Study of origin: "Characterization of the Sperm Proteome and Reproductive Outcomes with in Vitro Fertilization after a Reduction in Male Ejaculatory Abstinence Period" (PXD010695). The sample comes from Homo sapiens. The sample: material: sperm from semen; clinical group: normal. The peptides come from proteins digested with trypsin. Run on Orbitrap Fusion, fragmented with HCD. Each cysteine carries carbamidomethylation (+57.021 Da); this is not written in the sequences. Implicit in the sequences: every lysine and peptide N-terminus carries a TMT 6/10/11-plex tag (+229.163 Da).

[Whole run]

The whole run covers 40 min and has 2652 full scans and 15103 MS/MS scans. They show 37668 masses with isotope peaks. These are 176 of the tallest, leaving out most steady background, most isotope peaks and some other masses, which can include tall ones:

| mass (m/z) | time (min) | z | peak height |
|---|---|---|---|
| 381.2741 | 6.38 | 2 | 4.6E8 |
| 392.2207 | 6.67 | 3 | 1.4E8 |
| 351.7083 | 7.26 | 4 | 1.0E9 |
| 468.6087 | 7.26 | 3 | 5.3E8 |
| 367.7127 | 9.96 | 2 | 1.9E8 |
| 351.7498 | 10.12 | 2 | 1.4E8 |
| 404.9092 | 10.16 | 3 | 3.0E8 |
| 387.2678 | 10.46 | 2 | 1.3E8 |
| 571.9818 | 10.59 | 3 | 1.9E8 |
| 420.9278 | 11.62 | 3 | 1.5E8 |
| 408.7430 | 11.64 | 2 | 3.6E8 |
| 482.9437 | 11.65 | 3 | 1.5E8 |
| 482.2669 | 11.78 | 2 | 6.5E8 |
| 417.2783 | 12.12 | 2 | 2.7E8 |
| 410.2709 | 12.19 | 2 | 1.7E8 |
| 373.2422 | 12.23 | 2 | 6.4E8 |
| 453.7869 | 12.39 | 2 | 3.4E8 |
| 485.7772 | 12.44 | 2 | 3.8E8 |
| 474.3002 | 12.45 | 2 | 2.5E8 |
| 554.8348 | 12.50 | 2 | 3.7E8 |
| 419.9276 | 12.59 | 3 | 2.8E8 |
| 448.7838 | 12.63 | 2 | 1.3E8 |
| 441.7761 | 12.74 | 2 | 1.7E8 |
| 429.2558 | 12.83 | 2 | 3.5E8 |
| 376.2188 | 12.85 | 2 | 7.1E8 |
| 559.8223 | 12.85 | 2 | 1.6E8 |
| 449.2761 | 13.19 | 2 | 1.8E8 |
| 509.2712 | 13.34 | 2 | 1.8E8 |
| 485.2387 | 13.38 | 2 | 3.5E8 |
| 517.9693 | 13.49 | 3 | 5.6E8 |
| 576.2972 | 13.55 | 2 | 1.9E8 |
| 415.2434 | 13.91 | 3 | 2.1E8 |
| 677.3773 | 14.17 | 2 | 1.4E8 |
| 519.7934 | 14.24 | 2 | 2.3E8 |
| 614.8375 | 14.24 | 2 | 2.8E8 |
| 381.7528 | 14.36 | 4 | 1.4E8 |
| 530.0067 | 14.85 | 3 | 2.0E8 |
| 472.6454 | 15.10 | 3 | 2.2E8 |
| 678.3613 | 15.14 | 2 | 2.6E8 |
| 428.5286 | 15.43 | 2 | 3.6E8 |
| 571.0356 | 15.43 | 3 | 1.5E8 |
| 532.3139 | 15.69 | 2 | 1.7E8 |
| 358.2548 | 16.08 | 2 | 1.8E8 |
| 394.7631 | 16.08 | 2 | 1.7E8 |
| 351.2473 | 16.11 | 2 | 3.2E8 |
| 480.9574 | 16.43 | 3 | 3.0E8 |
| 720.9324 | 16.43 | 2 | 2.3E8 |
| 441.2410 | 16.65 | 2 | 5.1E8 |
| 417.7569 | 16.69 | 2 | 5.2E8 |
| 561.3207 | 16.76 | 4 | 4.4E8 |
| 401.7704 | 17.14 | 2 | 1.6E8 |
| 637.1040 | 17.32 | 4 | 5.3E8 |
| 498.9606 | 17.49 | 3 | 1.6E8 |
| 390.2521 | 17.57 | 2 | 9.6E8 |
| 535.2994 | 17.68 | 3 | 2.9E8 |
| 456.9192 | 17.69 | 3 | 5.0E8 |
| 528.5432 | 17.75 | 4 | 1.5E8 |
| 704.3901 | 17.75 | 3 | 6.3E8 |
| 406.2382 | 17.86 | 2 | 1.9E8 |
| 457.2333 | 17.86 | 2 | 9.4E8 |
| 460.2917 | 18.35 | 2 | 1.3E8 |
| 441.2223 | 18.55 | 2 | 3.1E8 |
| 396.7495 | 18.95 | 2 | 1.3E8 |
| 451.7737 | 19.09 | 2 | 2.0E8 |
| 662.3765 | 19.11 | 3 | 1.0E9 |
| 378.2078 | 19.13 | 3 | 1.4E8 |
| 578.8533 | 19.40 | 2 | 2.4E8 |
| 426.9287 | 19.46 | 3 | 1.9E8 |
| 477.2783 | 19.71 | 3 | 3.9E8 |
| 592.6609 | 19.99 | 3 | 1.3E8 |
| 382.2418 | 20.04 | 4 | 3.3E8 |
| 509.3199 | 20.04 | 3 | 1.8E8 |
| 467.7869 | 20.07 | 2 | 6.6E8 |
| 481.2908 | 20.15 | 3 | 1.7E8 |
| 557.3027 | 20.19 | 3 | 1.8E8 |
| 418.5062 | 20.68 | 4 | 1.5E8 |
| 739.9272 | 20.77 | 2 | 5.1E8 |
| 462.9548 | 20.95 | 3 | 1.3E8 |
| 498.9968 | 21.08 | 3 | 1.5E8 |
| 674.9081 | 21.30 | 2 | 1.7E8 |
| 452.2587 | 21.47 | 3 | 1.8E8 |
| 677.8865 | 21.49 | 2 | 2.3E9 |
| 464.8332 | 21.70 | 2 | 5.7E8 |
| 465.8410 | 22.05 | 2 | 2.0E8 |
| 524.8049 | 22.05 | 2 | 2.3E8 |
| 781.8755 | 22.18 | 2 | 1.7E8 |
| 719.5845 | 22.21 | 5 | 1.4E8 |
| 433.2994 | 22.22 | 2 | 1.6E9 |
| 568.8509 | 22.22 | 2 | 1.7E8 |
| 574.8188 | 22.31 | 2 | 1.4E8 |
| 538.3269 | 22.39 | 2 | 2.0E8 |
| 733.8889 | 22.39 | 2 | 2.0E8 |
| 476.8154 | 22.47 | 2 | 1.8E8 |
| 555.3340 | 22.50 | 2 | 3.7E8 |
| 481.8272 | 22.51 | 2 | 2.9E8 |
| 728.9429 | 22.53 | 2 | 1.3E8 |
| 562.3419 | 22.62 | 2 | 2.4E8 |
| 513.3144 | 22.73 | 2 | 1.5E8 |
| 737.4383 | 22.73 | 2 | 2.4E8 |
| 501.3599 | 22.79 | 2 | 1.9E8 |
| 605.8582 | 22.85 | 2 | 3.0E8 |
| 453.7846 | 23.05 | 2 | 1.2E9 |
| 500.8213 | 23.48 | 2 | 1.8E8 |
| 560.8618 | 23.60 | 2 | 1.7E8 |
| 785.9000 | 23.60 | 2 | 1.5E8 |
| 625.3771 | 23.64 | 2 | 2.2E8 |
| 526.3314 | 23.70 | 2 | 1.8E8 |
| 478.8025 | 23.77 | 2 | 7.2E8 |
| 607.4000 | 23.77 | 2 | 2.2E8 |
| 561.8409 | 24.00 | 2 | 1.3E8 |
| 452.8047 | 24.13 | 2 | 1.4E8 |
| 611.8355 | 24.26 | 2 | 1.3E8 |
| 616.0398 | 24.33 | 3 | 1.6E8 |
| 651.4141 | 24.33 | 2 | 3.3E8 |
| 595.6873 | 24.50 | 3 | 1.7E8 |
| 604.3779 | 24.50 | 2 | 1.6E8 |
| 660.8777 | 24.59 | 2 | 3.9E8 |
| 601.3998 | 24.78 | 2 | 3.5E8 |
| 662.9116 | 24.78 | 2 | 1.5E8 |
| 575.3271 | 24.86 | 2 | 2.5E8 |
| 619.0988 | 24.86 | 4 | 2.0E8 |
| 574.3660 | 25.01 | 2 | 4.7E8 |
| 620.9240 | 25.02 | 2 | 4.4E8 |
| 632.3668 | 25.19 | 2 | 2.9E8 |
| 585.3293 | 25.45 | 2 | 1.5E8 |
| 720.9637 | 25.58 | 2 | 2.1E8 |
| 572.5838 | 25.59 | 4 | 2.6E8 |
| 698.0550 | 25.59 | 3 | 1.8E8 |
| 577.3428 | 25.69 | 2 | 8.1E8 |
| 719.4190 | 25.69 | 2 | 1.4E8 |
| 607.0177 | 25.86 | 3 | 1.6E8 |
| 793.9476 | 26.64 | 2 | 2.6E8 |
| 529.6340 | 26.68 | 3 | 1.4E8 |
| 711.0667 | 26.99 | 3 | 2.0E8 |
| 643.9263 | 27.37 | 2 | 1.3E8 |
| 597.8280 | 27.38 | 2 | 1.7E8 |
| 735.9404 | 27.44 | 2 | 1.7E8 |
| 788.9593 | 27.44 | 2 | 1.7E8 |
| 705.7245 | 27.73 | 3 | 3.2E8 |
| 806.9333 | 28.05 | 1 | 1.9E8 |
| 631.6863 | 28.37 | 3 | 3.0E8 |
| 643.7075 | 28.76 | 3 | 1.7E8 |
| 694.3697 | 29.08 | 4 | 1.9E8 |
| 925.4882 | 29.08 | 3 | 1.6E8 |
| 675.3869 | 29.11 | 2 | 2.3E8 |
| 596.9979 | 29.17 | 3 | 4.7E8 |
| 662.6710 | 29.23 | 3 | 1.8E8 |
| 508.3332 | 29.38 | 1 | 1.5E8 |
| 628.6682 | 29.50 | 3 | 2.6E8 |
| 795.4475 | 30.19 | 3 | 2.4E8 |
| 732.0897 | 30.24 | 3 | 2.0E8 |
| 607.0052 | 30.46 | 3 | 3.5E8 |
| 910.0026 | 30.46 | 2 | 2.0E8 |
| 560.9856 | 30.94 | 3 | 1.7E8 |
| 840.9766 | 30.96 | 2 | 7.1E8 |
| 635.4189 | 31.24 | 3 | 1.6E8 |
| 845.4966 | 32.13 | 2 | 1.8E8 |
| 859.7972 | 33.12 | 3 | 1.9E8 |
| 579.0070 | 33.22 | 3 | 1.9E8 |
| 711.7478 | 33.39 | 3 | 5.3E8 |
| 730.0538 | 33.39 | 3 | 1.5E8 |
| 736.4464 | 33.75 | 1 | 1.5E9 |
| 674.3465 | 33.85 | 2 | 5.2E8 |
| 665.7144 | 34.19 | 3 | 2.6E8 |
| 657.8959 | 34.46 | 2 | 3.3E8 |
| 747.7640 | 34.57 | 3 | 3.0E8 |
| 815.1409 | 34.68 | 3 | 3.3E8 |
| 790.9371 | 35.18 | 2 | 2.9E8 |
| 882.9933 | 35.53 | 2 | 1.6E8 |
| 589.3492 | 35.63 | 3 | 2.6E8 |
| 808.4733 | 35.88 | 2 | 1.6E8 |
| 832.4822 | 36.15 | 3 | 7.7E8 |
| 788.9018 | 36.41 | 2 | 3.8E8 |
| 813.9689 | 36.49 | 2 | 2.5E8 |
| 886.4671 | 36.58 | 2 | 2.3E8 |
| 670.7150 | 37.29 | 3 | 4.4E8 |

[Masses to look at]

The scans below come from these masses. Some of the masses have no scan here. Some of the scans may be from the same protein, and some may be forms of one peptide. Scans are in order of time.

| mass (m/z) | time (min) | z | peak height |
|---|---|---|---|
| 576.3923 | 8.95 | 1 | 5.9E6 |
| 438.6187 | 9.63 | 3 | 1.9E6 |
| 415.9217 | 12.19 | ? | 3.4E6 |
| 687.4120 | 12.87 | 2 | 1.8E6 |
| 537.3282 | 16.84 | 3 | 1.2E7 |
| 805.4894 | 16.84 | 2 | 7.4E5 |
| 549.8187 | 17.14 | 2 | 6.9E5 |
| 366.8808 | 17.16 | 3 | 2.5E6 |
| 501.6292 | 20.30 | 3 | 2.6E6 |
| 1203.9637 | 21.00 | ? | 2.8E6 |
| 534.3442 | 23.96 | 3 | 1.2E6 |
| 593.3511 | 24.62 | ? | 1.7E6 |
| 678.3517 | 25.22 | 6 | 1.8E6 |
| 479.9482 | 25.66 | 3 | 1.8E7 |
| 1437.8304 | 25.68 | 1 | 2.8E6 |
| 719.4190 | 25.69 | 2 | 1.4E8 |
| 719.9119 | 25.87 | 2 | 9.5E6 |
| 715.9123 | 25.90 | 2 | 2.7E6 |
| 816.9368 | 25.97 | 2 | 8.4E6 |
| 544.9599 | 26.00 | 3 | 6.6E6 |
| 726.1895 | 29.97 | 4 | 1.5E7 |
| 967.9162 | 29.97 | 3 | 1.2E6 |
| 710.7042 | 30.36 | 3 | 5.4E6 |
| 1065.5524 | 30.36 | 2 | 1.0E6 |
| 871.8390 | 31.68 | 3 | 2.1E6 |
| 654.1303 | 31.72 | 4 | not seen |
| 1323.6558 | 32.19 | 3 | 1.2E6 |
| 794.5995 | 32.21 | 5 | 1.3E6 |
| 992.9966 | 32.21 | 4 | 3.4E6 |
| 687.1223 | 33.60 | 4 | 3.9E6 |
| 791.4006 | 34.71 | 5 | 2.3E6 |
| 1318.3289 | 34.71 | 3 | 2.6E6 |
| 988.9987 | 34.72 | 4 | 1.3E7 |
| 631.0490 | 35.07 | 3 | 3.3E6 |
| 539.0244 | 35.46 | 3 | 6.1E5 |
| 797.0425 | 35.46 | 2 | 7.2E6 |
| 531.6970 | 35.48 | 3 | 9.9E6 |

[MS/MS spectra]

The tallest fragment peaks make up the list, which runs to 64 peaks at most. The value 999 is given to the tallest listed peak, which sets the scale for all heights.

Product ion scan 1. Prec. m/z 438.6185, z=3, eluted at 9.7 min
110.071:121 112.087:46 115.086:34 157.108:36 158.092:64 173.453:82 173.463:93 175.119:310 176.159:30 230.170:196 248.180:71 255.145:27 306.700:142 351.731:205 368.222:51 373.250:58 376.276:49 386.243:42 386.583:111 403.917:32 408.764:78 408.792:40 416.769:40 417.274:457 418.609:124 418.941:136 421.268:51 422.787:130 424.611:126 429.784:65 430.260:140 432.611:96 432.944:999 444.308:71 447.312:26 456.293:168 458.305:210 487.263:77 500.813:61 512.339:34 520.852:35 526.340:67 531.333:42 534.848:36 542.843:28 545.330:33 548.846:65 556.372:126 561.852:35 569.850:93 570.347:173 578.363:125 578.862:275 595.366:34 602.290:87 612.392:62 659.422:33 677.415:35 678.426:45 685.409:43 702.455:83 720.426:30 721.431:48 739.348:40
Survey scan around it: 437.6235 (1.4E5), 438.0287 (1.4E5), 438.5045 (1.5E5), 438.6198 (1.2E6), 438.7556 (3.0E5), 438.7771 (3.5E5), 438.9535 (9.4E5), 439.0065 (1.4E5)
Hits: {"KDRPLAR": "very likely, 85%"}
Protein: Serine/threonine-protein phosphatase 2A 56 kDa regulatory subunit gamma isoform (PPP2R5C, Q13362)
Peaks accounted for: y1 175.119, y4 456.293, y5 612.392, y5++ 306.700, b2 702.455, b2++ 351.731, b3++ 429.784, b5++ 534.848, y1-H2O 157.108, y1-NH3 158.092, y5-NH3 595.366, b3-NH3++ 421.268, b5-NH3++ 526.340, b6-NH3++ 561.852, prec-H2O+++ 432.611, prec-NH3+++ 432.944, immonium R-NH3 112.087, whole tag 230.170

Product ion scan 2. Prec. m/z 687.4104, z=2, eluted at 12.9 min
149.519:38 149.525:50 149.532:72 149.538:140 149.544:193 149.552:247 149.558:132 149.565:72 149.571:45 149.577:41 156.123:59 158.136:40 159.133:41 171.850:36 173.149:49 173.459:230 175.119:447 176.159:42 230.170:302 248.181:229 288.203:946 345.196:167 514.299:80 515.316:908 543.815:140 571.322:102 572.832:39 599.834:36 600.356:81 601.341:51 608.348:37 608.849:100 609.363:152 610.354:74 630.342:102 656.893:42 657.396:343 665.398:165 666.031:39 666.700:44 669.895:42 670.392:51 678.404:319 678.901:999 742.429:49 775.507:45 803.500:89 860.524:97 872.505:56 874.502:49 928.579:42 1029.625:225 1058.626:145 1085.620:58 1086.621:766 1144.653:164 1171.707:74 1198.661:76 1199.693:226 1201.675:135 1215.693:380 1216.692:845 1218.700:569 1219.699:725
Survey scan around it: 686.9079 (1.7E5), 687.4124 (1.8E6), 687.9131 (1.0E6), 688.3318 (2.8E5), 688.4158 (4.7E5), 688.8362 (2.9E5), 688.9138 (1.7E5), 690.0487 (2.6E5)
Hits: {"DTKGPEIR": "near certain, 98%"}
Protein: Pyruvate kinase PKM (PKM, P14618) (or a close relative)
Peaks accounted for: y1 175.119, y2 288.203, y4 514.299, y5 571.322, y6 928.579, y7 1029.625, y7++ 515.316, b1 345.196, b3 803.500, b4 860.524, b6 1086.621, b6++ 543.815, b7 1199.693, b7++ 600.356, a3 775.507, a6 1058.626, a7 1171.707, prec-H2O++ 678.404, prec-NH3++ 678.901, whole tag 230.170

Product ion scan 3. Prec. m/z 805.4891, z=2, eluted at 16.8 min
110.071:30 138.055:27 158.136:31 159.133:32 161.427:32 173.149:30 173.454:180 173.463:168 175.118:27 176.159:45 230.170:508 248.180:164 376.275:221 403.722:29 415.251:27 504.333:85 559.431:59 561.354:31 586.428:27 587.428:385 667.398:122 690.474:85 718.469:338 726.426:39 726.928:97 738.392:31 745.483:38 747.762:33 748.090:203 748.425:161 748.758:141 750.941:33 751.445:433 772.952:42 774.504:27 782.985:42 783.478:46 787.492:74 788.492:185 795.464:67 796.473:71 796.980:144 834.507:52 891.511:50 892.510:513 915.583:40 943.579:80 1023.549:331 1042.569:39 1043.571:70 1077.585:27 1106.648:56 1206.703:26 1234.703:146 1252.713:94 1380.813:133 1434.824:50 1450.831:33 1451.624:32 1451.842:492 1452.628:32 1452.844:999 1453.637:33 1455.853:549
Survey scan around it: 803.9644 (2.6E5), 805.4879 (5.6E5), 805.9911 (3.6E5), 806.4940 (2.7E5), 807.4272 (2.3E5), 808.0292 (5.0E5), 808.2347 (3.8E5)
Hits: {"KMPQYQK": "near certain, 99%"}
Protein: Syntaxin-binding protein 2 (STXBP2, Q15833) (or a close relative)
Peaks accounted for: y1 376.275, y2 504.333, y3 667.398, y5 892.510, y6 1023.549, b1 587.428, b2 718.469, b4 943.579, b5 1106.648, b6 1234.703, a1 559.431, a2 690.474, a4 915.583, a6 1206.703, prec-NH3++ 796.980, whole tag 230.170

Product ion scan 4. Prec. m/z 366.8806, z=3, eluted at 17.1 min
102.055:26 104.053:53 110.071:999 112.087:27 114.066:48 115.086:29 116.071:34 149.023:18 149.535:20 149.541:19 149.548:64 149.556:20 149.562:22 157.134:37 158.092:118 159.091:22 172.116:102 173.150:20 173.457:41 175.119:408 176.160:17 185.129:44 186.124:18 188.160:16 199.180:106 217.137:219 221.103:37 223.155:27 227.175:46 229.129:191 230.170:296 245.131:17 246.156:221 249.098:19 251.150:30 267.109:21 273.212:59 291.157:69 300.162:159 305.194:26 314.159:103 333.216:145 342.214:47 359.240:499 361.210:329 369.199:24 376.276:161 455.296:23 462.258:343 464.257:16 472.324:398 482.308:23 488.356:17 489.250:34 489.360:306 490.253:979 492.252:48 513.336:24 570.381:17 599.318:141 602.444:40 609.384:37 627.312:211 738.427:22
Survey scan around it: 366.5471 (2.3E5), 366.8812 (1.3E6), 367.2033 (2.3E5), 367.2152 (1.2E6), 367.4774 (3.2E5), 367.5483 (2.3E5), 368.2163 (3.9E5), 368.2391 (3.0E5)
Hits: {"MQ[Deamidated]HLIAR": "near certain, 99%"}
Protein: Pyruvate kinase PKM (PKM, P14618)
Peaks accounted for: y1 175.119, y2 246.156, y3 359.240, y4 472.324, y5 609.384, y5++ 305.194, y6 738.427, b1 361.210, b2 490.253, b3 627.312, b3++ 314.159, y1-NH3 158.092, y2-NH3 229.129, y3-NH3 342.214, y4-NH3 455.296, a1 333.216, a2 462.258, a3 599.318, int. IA-CO 157.134, int. IA 185.129, int. LI-CO 199.180, int. HL-CO 223.155, int. LI 227.175, int. HL 251.150, int. Q[Deamidated]H 267.109, immonium M 104.053, immonium H 110.071, immonium R-NH3 112.087, whole tag 230.170

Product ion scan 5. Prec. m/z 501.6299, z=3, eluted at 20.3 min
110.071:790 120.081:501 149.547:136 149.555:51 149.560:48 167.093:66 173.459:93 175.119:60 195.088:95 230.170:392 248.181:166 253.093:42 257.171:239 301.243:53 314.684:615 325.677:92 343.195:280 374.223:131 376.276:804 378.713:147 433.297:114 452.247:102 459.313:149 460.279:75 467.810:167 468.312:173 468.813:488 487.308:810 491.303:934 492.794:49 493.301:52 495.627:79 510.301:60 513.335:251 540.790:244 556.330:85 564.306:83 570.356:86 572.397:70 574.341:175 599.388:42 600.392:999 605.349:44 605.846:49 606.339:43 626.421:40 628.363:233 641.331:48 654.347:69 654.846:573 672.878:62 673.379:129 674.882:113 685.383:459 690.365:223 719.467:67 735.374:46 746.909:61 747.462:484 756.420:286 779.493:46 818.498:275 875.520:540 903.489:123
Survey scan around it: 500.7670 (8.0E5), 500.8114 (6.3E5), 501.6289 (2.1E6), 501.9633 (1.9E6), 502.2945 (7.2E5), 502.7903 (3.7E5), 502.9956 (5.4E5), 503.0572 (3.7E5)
Hits: {"SGIIFAGHDK": "near certain, 99%"}
Protein: Limbic system-associated membrane protein (LSAMP, Q13449)
Peaks accounted for: y1 376.276, y2 491.303, y3 628.363, y3++ 314.684, y4 685.383, y4++ 343.195, y5 756.420, y5++ 378.713, y6 903.489, y6++ 452.247, b2 374.223, b3 487.308, b4 600.392, b5 747.462, b6 818.498, b7 875.520, b9++ 564.306, y8-H2O++ 556.330, a3 459.313, a4 572.397, a5 719.467, prec-H2O+++ 495.627, int. GH-CO 167.093, int. GH 195.088, int. HD 253.093, immonium H 110.071, immonium F 120.081, whole tag 230.170

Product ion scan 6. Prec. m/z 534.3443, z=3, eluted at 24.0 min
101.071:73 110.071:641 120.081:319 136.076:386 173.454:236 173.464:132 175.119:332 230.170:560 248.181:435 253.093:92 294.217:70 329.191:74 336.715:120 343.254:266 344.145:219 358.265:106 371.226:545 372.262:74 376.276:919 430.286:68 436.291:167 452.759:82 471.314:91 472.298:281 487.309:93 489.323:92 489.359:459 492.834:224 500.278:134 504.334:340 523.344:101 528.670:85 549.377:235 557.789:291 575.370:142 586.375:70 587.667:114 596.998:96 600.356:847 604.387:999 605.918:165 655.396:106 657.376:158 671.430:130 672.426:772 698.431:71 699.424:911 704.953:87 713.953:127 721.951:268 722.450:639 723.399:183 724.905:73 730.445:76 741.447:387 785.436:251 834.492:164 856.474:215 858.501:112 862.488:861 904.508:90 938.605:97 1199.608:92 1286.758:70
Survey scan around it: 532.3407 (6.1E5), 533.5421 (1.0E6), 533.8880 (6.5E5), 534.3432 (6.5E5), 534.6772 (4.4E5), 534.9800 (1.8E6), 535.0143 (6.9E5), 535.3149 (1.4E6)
Hits: {"KGVQLLLSER": "very likely, 90%"}
Protein: Ferroptosis suppressor protein 1 (AIFM2, Q9BRQ8)
Peaks accounted for: y1 175.119, y6 730.445, y7 858.501, b1++ 294.217, b3++ 372.262, b4++ 436.291, b5++ 492.834, b6++ 549.377, b7++ 605.918, b9++ 713.953, b9-H2O++ 704.953, prec-NH3+++ 528.670, immonium Q 101.071, whole tag 230.170
Likely co-fragmented peptide: LEQGQAIDDLM[Oxidation]PAQK [z=4] - y1 376.276, b2 472.298, y2 504.334, y3 575.370, b3 600.356, b4 657.376, y4 672.426, b5 785.436, b6 856.474, b9 1199.608

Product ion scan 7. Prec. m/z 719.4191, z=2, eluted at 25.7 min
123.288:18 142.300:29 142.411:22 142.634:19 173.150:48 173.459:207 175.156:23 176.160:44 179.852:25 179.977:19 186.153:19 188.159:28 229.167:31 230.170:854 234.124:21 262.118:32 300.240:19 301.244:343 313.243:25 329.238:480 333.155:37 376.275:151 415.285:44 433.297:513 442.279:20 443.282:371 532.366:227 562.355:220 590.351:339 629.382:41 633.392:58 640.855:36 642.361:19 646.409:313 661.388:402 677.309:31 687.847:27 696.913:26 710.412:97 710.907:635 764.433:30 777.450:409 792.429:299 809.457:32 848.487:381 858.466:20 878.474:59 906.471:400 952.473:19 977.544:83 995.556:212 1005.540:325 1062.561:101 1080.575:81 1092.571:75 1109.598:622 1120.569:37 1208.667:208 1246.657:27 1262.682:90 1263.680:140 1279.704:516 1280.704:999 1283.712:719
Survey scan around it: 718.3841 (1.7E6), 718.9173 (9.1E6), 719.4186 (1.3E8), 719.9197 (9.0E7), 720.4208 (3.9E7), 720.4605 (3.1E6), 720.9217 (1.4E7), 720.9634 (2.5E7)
Hits: {"VNFAMNVGK": "near certain, 99%"}
Protein: Pyruvate kinase PKM (PKM, P14618)
Peaks accounted for: y1 376.275, y2 433.297, y3 532.366, y4 646.409, y5 777.450, y6 848.487, y7 995.556, y8 1109.598, b1 329.238, b2 443.282, b3 590.351, b4 661.388, b5 792.429, b6 906.471, b7 1005.540, b8 1062.561, y4-NH3 629.382, y8-NH3 1092.571, a1 301.244, a2 415.285, a3 562.355, a4 633.392, a5 764.433, a6 878.474, a7 977.544, prec-H2O++ 710.412, prec-NH3++ 710.907, int. NF-CO 234.124, int. NF 262.118, int. NFA 333.155, whole tag 230.170

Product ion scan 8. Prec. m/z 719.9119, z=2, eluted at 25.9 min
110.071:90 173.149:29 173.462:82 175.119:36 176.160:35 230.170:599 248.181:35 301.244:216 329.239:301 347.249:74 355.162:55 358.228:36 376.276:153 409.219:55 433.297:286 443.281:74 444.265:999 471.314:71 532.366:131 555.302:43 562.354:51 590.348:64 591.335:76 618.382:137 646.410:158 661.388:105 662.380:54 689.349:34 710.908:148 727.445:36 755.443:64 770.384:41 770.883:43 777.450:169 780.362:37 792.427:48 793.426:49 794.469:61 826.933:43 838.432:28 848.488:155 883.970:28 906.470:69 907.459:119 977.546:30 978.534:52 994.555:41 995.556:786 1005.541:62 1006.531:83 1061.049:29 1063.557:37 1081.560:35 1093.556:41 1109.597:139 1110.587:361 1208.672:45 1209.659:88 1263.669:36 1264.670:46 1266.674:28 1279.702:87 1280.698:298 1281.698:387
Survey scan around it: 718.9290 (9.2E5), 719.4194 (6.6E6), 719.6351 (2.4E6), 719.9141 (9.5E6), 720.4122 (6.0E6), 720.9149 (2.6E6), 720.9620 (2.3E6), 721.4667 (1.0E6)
Relative to scan 7, this peptide measures about 0.99 Da heavier. The peaks in common include scan 7's b1, y1, y2, y3, y4, y5, y6 and y7. Moved by the same mass: scan 7's b2 to 444.265, b3 to 591.335, b4 to 662.380, b6 to 907.459, b7 to 1006.531.
Hits: {"VN[Deamidated]FAMNVGK": "near certain, 98%"}
Protein: Pyruvate kinase PKM (PKM, P14618)
Peaks accounted for: y1 376.276, y2 433.297, y3 532.366, y4 646.410, y5 777.450, y6 848.488, y7 995.556, y8 1110.587, b1 329.239, b2 444.265, b3 591.335, b4 662.380, b6 907.459, b7 1006.531, b8 1063.557, y7-NH3 978.534, y8-NH3 1093.556, a1 301.244, prec-H2O++ 710.908, whole tag 230.170

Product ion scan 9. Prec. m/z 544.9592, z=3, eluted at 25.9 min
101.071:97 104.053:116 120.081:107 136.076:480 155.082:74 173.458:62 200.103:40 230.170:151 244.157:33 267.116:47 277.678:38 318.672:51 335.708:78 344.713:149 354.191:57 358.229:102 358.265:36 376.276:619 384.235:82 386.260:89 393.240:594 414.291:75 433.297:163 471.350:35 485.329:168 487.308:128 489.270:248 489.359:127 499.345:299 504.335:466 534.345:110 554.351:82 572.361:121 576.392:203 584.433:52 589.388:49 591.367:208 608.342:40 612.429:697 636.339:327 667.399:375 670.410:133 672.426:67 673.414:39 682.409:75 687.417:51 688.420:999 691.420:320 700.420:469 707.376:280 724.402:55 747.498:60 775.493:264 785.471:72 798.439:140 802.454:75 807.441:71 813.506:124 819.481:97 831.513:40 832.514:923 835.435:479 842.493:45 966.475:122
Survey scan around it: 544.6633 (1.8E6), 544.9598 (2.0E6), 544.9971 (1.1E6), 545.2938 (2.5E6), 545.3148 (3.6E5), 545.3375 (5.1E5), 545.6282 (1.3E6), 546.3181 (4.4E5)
Hits: {"QMFAQMYQK": "near certain, 99%"}
Protein: Annexin A7 (ANXA7, P20073)
Peaks accounted for: y1 376.276, y2 504.335, y3 667.399, y4 798.439, b1 358.229, b2 489.270, b3 636.339, b4 707.376, b5 835.435, b6 966.475, y1-H2O 358.265, y2-NH3 487.308, y2-NH3++ 244.157, a3 608.342, a5 807.441, immonium Q 101.071, immonium M 104.053, immonium F 120.081, immonium Y 136.076, whole tag 230.170

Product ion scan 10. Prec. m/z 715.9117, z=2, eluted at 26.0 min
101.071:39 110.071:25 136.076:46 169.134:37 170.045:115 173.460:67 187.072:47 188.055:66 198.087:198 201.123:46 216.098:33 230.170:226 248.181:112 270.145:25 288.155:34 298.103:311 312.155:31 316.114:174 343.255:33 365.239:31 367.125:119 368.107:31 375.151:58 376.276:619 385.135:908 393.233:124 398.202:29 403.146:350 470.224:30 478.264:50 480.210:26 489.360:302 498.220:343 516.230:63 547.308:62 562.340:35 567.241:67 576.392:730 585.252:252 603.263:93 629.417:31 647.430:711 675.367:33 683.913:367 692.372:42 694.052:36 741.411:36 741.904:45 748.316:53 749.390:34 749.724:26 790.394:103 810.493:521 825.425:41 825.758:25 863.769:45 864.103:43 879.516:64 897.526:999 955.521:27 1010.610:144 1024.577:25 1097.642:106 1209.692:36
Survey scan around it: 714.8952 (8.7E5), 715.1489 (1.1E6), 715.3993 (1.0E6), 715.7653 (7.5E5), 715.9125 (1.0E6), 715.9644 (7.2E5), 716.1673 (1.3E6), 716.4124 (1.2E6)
Hits: {"ISM[Oxidation]LYMAK": "very likely, 85%"}
Protein: Shootin-1 (SHTN1, A0MZ66)
Peaks accounted for: y1 376.276, y4 741.411, b1 343.255, y7-CH4SO 1024.577, prec-CH4SO++ 683.913, immonium Y 136.076, whole tag 230.170

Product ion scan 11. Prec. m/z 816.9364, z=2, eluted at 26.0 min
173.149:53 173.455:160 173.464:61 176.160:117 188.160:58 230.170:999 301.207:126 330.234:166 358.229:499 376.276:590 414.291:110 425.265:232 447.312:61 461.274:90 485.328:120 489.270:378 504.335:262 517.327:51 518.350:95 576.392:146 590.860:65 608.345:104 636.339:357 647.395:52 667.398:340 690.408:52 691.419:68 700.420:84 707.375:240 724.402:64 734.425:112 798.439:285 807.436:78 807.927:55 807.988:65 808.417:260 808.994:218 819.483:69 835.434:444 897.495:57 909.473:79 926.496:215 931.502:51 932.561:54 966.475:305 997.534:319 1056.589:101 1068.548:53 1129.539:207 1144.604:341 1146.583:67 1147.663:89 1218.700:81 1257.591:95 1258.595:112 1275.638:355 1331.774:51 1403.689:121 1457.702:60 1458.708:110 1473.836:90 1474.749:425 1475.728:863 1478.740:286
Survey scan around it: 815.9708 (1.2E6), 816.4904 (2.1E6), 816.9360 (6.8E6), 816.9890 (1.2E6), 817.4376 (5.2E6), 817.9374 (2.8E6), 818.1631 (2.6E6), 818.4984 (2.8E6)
Same neutral mass as scan 9, at another charge and at about the same time. The peaks in common include that scan's b3, b4, b5, b6, y1, y2, y3 and y4.
Hits: {"QMFAQMYQK": "near certain, 99%"}
Protein: Annexin A7 (ANXA7, P20073)
Peaks accounted for: y1 376.276, y2 504.335, y3 667.398, y4 798.439, y5 926.496, y6 997.534, y7 1144.604, y8 1275.638, b1 358.229, b2 489.270, b3 636.339, b4 707.375, b5 835.434, b6 966.475, b7 1129.539, b8 1257.591, y5-NH3 909.473, a1 330.234, a2 461.274, a3 608.345, a5 807.436, prec-H2O++ 807.927, prec-NH3++ 808.417, whole tag 230.170, b8 13C 1258.595

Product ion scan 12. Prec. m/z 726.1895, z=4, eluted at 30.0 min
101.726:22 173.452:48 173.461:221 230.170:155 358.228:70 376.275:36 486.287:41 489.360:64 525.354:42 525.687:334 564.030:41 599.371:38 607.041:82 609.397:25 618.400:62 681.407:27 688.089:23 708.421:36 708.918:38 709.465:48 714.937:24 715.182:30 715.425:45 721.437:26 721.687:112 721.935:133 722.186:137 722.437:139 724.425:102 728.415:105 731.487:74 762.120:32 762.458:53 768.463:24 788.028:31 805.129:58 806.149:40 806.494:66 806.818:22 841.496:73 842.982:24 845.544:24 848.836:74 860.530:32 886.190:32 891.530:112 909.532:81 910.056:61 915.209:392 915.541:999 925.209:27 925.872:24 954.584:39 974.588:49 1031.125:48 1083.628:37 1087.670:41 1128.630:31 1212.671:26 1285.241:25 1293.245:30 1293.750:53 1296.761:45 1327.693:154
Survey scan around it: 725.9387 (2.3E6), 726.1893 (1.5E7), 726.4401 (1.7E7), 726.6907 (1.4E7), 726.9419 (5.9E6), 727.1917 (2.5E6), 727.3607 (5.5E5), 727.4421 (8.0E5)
Hits: {"QQLELLEEDKKELELK": "near certain, 99%"}
Protein: Shootin-1 (SHTN1, A0MZ66)
Peaks accounted for: y1 376.275, y2 489.360, y3 618.400, y4 731.487, y5 860.530, y6++ 609.397, y7++ 788.028, y7+++ 525.687, y8++ 845.544, y8+++ 564.030, y9++ 910.056, y9+++ 607.041, y10++ 974.588, y11++ 1031.125, y12++ 1087.670, y13+++ 768.463, y14+++ 806.149, y15+++ 848.836, b1 358.228, b2 486.287, b3 599.371, b4 728.415, b5 841.496, b6 954.584, b7 1083.628, b8 1212.671, b9 1327.693, b10++ 842.982, b11+++ 681.407, b12+++ 724.425, b13+++ 762.120, b14+++ 805.129, prec-H2O++++ 721.687, prec-NH3++++ 721.935, whole tag 230.170, prec-NH3++++ 13C 722.186, prec-NH3++++ 13C2 722.437, b13+++ 13C 762.458

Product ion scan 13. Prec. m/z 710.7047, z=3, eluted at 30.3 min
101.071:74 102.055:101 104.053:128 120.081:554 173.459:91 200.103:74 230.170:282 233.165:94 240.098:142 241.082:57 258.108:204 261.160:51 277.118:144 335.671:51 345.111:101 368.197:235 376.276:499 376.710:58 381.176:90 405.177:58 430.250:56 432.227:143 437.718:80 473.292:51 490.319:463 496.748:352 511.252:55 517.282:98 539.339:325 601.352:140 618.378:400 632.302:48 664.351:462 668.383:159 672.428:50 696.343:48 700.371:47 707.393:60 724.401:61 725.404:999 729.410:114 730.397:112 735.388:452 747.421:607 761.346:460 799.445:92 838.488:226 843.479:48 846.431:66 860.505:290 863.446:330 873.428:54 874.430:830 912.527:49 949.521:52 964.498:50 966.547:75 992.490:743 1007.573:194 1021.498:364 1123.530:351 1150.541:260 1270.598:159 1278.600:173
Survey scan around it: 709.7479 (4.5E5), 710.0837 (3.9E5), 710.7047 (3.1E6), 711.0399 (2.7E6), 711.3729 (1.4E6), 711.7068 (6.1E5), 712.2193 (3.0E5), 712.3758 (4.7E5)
Hits: {"AESFAQEMFIEQNK": "near certain, 99%"}
Protein: Shootin-1 (SHTN1, A0MZ66)
Peaks accounted for: y1 376.276, y2 490.319, y3 618.378, y4 747.421, y5 860.505, y6 1007.573, b2 430.250, b3 517.282, b4 664.351, b5 735.388, b6 863.446, b7 992.490, b8 1123.530, b9 1270.598, y2-NH3 473.292, y3-NH3 601.352, y4-H2O 729.410, y4-NH3 730.397, y5-NH3 843.479, a5 707.393, a7 964.498, int. AQ 200.103, int. FI-CO 233.165, int. QE-H2O 240.098, int. QE 258.108, int. FI 261.160, immonium Q 101.071, immonium E 102.055, immonium M 104.053, immonium F 120.081, whole tag 230.170

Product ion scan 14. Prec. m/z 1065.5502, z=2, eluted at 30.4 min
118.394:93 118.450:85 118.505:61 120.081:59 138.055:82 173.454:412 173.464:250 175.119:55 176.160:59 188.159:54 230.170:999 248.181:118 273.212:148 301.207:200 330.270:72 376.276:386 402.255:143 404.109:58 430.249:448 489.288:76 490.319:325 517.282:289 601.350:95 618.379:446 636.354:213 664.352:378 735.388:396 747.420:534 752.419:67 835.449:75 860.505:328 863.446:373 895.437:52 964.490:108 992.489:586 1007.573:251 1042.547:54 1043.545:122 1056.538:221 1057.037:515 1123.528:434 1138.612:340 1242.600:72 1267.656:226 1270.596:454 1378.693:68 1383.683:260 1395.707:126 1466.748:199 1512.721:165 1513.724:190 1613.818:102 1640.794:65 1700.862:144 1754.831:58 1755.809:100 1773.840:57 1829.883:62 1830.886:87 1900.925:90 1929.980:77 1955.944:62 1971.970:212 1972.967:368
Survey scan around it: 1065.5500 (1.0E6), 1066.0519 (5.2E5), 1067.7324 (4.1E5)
Same neutral mass as scan 13, in a different charge state and at about the same time. The peaks in common include that scan's b8, b9, y1, y2, y3, y4, y5 and y6.
Hits: {"AESFAQEMFIEQNK": "near certain, 99%"}
Protein: Shootin-1 (SHTN1, A0MZ66)
Peaks accounted for: y1 376.276, y2 490.319, y3 618.379, y4 747.420, y5 860.505, y6 1007.573, y7 1138.612, y8 1267.656, y9 1395.707, y10 1466.748, y11 1613.818, y12 1700.862, y13 1829.883, b1 301.207, b2 430.249, b3 517.282, b4 664.352, b5 735.388, b6 863.446, b7 992.489, b8 1123.528, b9 1270.596, b10 1383.683, b11 1512.721, b12 1640.794, b13 1754.831, y3-NH3 601.350, y9-NH3 1378.693, a1 273.212, a2 402.255, a3 489.288, a4 636.354, a6 835.449, a7 964.490, a9 1242.600, prec-H2O++ 1056.538, prec-NH3++ 1057.037, immonium F 120.081, whole tag 230.170, b11 13C 1513.724, y13 13C 1830.886

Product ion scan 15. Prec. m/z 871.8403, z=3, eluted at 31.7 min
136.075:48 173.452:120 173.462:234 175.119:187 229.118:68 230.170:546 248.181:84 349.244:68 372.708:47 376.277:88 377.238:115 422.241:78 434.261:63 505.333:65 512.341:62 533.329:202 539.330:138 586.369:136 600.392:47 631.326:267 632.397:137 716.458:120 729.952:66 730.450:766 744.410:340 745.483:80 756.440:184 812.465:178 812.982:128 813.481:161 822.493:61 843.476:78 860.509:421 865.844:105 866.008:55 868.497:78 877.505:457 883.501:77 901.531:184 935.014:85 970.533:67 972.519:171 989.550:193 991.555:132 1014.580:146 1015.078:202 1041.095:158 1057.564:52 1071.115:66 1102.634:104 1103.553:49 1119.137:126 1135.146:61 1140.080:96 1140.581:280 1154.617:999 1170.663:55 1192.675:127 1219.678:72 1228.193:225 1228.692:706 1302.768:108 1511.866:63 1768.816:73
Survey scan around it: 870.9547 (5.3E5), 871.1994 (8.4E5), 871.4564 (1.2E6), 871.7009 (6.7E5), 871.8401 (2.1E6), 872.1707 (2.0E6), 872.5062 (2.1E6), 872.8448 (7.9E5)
Hits: {"FGVVLDEIKPSSAPELQAVR": "near certain, 99%"}
Protein: Coatomer subunit epsilon (COPE, O14579)
Peaks accounted for: y1 175.119, y5 586.369, y7 812.465, y8 883.501, y9 970.533, y10 1057.564, y11 1154.617, y12 1511.866, y12++ 756.440, y13++ 812.982, y14++ 877.505, y15++ 935.014, y16++ 991.555, y17++ 1041.095, y19++ 1119.137, b1 377.238, b2 434.261, b3 533.329, b4 632.397, b5 745.483, b6 860.509, b7 989.550, b8 1102.634, b9++ 730.450, b11++ 822.493, b12++ 866.008, b13++ 901.531, b15++ 1014.580, b16++ 1071.115, b17++ 1135.146, b18++ 1170.663, y14-H2O++ 868.497, b11-H2O++ 813.481, a1 349.244, a3 505.333, prec-H2O+++ 865.844, int. LD 229.118, int. EIK 600.392, whole tag 230.170, b15++ 13C 1015.078

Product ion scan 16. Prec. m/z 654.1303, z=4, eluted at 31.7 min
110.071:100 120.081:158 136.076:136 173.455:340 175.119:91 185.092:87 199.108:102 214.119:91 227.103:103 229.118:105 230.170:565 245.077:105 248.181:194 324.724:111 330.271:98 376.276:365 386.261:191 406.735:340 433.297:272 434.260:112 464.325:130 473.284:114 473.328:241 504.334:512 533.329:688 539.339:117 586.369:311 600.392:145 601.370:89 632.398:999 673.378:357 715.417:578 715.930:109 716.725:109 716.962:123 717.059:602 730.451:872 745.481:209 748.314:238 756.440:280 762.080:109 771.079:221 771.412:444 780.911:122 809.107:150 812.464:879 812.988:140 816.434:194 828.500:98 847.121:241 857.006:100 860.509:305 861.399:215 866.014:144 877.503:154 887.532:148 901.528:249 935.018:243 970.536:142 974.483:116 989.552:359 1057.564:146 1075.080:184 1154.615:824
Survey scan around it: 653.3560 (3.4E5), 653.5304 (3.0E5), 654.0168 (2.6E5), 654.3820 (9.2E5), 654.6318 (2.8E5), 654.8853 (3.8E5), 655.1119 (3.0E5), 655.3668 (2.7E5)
Same neutral mass as scan 15, at another charge and at about the same time. Shared peaks include that scan's y7, y9, y10, y11, y12++, y13++, y14++ and y15++.
Hits: {"FGVVLDEIKPSSAPELQAVR": "near certain, 99%"}
Protein: Coatomer subunit epsilon (COPE, O14579)
Peaks accounted for: y1 175.119, y4 473.284, y5 586.369, y6 715.417, y7 812.464, y7++ 406.735, y9 970.536, y10 1057.564, y11 1154.615, y12++ 756.440, y13++ 812.988, y14++ 877.503, y15++ 935.018, b2 434.260, b3 533.329, b4 632.398, b5 745.481, b6 860.509, b7 989.552, b9++ 730.451, b12++ 866.014, b13++ 901.528, b12-H2O++ 857.006, int. PS 185.092, int. PE-CO 199.108, int. PE 227.103, int. LD 229.118, int. DE 245.077, int. EIK 600.392, immonium F 120.081, whole tag 230.170

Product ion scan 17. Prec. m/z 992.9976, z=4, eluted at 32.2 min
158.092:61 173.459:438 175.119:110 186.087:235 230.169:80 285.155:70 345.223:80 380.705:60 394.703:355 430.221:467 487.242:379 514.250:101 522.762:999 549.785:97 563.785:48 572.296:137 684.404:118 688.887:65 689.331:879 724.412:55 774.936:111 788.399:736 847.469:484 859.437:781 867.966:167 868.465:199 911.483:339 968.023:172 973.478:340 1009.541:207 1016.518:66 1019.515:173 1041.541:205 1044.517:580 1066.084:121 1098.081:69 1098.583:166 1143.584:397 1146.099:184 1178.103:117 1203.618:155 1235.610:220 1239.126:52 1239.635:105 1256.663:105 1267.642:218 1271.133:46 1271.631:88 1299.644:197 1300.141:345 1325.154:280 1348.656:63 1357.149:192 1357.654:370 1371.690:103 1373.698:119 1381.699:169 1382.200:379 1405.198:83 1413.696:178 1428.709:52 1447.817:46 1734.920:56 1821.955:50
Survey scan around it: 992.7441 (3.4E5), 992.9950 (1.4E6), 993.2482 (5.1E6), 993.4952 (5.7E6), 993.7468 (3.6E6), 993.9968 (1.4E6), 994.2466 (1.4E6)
Hits: {"AEGSDVANAVLDGADCIM[Oxidation]LSGETAKGDYPLEAVR": "near certain, 99%"}
Protein: Pyruvate kinase PKM (PKM, P14618)
Peaks accounted for: y1 175.119, y3 345.223, y6 684.404, y7 847.469, y9 1019.515, y10++ 688.887, y11 1447.817, y11++ 724.412, y12++ 774.936, y14 1734.920, y14++ 867.966, y15 1821.955, y15++ 911.483, y16++ 968.023, y17++ 1041.541, y18++ 1098.081, y19++ 1178.103, y20++ 1235.610, y21++ 1271.133, y22++ 1299.644, y23++ 1357.149, y24++ 1413.696, b5 689.331, b6 788.399, b7 859.437, b8 973.478, b9 1044.517, b10 1143.584, b11 1256.663, b12 1371.690, b13 1428.709, y1-NH3 158.092, y17-CH4SO++ 1009.541, y18-CH4SO++ 1066.084, y19-CH4SO++ 1146.099, y20-CH4SO++ 1203.618, y21-CH4SO++ 1239.126, y22-CH4SO++ 1267.642, y23-CH4SO++ 1325.154, y24-CH4SO++ 1381.699, b11-NH3 1239.635, a9 1016.518, int. AN 186.087, int. VAN 285.155, whole tag 230.169, y14++ 13C 868.465, y18++ 13C 1098.583, y21++ 13C 1271.631, y22++ 13C 1300.141, y23++ 13C 1357.654, y24-CH4SO++ 13C 1382.200

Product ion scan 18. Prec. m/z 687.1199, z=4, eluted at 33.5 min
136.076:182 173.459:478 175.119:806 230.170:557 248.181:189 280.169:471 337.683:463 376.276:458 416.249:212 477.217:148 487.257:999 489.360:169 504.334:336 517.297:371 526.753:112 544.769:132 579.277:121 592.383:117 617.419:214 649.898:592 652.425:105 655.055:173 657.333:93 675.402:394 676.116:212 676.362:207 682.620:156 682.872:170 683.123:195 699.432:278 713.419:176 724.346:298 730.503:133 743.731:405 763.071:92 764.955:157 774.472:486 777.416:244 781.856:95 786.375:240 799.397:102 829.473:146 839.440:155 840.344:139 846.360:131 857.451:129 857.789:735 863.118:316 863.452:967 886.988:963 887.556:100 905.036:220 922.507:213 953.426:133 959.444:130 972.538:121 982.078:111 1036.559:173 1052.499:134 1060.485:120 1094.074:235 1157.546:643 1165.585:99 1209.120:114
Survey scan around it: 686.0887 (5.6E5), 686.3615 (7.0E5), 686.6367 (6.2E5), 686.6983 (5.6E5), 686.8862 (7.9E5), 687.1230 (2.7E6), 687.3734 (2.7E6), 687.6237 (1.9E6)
Hits: {"WTPVIKDVMEDAVEDRLDR": "near certain, 99%"}
Protein: Syntaxin-binding protein 2 (STXBP2, Q15833)
Peaks accounted for: y1 175.119, y4++ 280.169, y5++ 337.683, y8++ 487.257, y9++ 544.769, y12++ 724.346, y13++ 781.856, y17+++ 743.731, y18+++ 777.416, b1 416.249, b2 517.297, b4 713.419, b6++ 592.383, b7++ 649.898, b8++ 699.432, b9++ 764.955, b10++ 829.473, b11++ 886.988, b12++ 922.507, b14++ 1036.559, b15++ 1094.074, b18+++ 857.789, y5-NH3 657.333, y6-NH3 786.375, prec-H2O++++ 682.620, prec-NH3++++ 682.872, whole tag 230.170, prec-NH3++++ 13C 683.123

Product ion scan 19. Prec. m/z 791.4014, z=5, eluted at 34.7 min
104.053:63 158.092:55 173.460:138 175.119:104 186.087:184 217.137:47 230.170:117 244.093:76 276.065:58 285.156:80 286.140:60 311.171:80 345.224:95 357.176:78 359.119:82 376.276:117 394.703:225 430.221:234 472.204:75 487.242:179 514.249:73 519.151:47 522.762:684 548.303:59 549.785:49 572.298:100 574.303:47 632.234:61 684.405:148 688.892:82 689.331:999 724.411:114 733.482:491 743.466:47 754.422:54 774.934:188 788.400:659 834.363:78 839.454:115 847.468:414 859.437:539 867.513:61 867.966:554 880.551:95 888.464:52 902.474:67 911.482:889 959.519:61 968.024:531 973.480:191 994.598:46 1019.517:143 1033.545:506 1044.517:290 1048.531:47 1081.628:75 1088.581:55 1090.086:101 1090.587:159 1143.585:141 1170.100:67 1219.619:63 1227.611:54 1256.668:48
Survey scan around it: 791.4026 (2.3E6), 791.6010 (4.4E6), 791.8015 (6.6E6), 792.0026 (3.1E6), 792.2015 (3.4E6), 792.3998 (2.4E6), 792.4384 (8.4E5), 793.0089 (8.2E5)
Relative to scan 17, the neutral mass is about 15.99 Da lighter. Shared peaks include that scan's y7, y9, y10++, y11++, y12++, y14++, y15++ and y16++. Moved by the same mass, divided by the ion's charge: that scan's y17++ to 1033.545, y18++ to 1090.086, y19++ to 1170.100, y20++ to 1227.611.
Hits: {"AEGSDVANAVLDGADCIMLSGETAKGDYPLEAVR": "near certain, 99%"}
Protein: Pyruvate kinase PKM (PKM, P14618)
Peaks accounted for: y1 175.119, y3 345.224, y6 684.405, y7 847.468, y9 1019.517, y10++ 688.892, y11++ 724.411, y12++ 774.934, y13++ 839.454, y14++ 867.966, y15++ 911.482, y16++ 968.024, y17++ 1033.545, y18++ 1090.086, y19++ 1170.100, y20++ 1227.611, b4 574.303, b5 689.331, b6 788.400, b7 859.437, b8 973.480, b9 1044.517, b10 1143.585, b11 1256.668, y1-NH3 158.092, y15-H2O++ 902.474, y16-NH3++ 959.519, int. AN 186.087, int. DGA 244.093, int. DC 276.065, int. VAN 285.156, int. DVA 286.140, int. LDGA 357.176, int. DGAD 359.119, immonium M 104.053, whole tag 230.170, y18++ 13C 1090.587

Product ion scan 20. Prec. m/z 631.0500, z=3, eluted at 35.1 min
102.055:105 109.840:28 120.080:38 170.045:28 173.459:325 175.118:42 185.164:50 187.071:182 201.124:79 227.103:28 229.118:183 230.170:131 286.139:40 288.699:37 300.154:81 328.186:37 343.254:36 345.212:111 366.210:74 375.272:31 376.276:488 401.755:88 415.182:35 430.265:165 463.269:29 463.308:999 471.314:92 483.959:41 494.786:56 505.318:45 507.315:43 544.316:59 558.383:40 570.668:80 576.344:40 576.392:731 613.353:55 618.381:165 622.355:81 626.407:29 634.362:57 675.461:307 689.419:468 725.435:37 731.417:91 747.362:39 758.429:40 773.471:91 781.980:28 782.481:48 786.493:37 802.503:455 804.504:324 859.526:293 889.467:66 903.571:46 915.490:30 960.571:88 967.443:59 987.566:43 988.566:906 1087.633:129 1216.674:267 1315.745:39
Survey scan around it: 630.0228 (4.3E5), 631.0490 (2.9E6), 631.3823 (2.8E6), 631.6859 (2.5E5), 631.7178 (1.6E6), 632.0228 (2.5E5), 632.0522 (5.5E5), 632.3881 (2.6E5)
Hits: {"LQFALGEVEVLSK": "near certain, 99%"}
Protein: Spermatogenesis-associated protein 24 (SPATA24, Q86W54)
Peaks accounted for: y1 376.276, y2 463.308, y3 576.392, y3++ 288.699, y4 675.461, y5 804.504, y6 903.571, b1 343.254, b2 471.314, b3 618.381, b4 689.419, b5 802.503, b6 859.526, b7 988.566, b8 1087.633, b9 1216.674, b10 1315.745, y3-H2O 558.383, y5-H2O 786.493, a7 960.571, int. GE 187.071, int. LS 201.124, int. EV 229.118, int. GEV 286.139, int. LGE 300.154, int. VEV 328.186, int. GEVE 415.182, immonium E 102.055, immonium F 120.080, whole tag 230.170

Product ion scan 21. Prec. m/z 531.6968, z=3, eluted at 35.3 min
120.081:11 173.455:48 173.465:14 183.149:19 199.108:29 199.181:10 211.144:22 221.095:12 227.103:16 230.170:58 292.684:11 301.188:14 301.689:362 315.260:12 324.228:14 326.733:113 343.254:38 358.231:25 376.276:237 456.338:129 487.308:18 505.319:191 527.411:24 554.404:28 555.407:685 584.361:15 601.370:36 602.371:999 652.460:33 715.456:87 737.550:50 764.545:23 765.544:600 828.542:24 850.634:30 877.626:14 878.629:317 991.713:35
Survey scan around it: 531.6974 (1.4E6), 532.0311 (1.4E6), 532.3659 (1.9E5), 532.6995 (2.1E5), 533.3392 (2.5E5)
Hits: {"LLVPILLPEK": "near certain, 99%"}
Protein: Mannose-P-dolichol utilization defect 1 protein (MPDU1, O75352)
Peaks accounted for: y1 376.276, y2 505.319, y3 602.371, y3++ 301.689, y4 715.456, y4++ 358.231, y5 828.542, b1 343.254, b2 456.338, b3 555.407, b4 652.460, b5 765.544, b6 878.629, b7 991.713, y2-H2O 487.308, y3-H2O 584.361, y3-H2O++ 292.684, a1 315.260, a3 527.411, a5 737.550, a6 850.634, int. PI-CO 183.149, int. PE-CO 199.108, int. PI 211.144, int. PE 227.103, int. PIL 324.228, whole tag 230.170

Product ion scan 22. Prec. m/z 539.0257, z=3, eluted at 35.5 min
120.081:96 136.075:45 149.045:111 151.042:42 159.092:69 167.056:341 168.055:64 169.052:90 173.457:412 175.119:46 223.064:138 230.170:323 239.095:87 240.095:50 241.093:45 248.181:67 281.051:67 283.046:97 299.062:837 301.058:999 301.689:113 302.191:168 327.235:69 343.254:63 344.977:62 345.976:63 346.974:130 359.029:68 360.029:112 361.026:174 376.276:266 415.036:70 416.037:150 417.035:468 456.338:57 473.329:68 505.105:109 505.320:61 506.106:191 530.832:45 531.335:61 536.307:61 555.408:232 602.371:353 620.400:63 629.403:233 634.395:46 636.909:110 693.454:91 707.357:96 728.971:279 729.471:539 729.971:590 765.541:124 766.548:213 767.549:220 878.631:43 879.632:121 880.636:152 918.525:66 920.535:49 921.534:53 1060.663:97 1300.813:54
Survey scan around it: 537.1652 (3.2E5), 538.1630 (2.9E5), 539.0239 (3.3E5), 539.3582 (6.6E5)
Hits: unassigned

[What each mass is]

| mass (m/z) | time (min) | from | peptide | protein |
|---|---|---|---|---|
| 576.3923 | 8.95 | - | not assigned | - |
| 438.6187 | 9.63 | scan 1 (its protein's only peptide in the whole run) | KDRPLAR | PPP2R5C (rests on one peptide) |
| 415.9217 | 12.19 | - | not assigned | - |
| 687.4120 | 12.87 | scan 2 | DTKGPEIR | PKM (or a close relative) |
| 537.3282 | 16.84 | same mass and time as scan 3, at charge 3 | KMPQYQK | STXBP2 (or a close relative) |
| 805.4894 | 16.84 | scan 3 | KMPQYQK | STXBP2 (or a close relative) |
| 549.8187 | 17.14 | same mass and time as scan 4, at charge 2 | MQ[Deamidated]HLIAR | PKM |
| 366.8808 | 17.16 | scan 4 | MQ[Deamidated]HLIAR | PKM |
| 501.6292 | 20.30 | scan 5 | SGIIFAGHDK | LSAMP |
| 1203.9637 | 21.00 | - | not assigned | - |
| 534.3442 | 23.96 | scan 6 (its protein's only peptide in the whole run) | KGVQLLLSER | AIFM2 (rests on one peptide) |
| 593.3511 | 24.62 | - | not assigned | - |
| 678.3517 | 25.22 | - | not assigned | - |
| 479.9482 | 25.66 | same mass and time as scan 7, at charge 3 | VNFAMNVGK | PKM |
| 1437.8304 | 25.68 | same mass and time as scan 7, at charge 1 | VNFAMNVGK | PKM |
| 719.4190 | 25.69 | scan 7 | VNFAMNVGK | PKM |
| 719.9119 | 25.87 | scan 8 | VN[Deamidated]FAMNVGK | PKM |
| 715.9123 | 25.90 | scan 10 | ISM[Oxidation]LYMAK | SHTN1 |
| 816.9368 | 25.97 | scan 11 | QMFAQMYQK | ANXA7 |
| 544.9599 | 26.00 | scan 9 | QMFAQMYQK | ANXA7 |
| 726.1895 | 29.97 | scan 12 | QQLELLEEDKKELELK | SHTN1 |
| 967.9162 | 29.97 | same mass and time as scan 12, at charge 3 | QQLELLEEDKKELELK | SHTN1 |
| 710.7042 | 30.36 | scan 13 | AESFAQEMFIEQNK | SHTN1 |
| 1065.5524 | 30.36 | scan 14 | AESFAQEMFIEQNK | SHTN1 |
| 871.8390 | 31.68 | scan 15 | FGVVLDEIKPSSAPELQAVR | COPE |
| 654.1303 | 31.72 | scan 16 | FGVVLDEIKPSSAPELQAVR | COPE |
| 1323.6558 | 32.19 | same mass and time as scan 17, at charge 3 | AEGSDVANAVLDGADCIM[Oxidation]LSGETAKGDYPLEAVR | PKM |
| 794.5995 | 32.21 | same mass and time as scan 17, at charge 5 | AEGSDVANAVLDGADCIM[Oxidation]LSGETAKGDYPLEAVR | PKM |
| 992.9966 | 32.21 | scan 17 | AEGSDVANAVLDGADCIM[Oxidation]LSGETAKGDYPLEAVR | PKM |
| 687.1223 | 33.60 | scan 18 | WTPVIKDVMEDAVEDRLDR | STXBP2 |
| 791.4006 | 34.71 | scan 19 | AEGSDVANAVLDGADCIMLSGETAKGDYPLEAVR | PKM |
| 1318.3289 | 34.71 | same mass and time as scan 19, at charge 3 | AEGSDVANAVLDGADCIMLSGETAKGDYPLEAVR | PKM |
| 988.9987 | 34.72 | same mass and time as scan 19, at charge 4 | AEGSDVANAVLDGADCIMLSGETAKGDYPLEAVR | PKM |
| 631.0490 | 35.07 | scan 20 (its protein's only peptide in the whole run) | LQFALGEVEVLSK | SPATA24 (rests on one peptide) |
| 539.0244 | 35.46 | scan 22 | not assigned | - |
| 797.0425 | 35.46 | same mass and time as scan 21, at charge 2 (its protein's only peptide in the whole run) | LLVPILLPEK | MPDU1 (rests on one peptide) |
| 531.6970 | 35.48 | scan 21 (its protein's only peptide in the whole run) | LLVPILLPEK | MPDU1 (rests on one peptide) |

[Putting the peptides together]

- Scans 2, 4, 7, 8, 17 and 19: 4 peptides of Pyruvate kinase PKM (PKM, P14618). These scans cover residues 113-120, 343-383 and 490-498 of its 531 residues. 1 of the peptides could also come from a close relative.
- Scans 3 and 18: 2 peptides of Syntaxin-binding protein 2 (STXBP2, Q15833). These scans cover residues 332-338 and 475-493 of its 593 residues. 1 of the peptides could also come from a close relative.
- Scans 10, 12, 13 and 14: 3 peptides of Shootin-1 (SHTN1, A0MZ66). These scans cover residues 100-107, 231-244 and 308-323 of its 631 residues.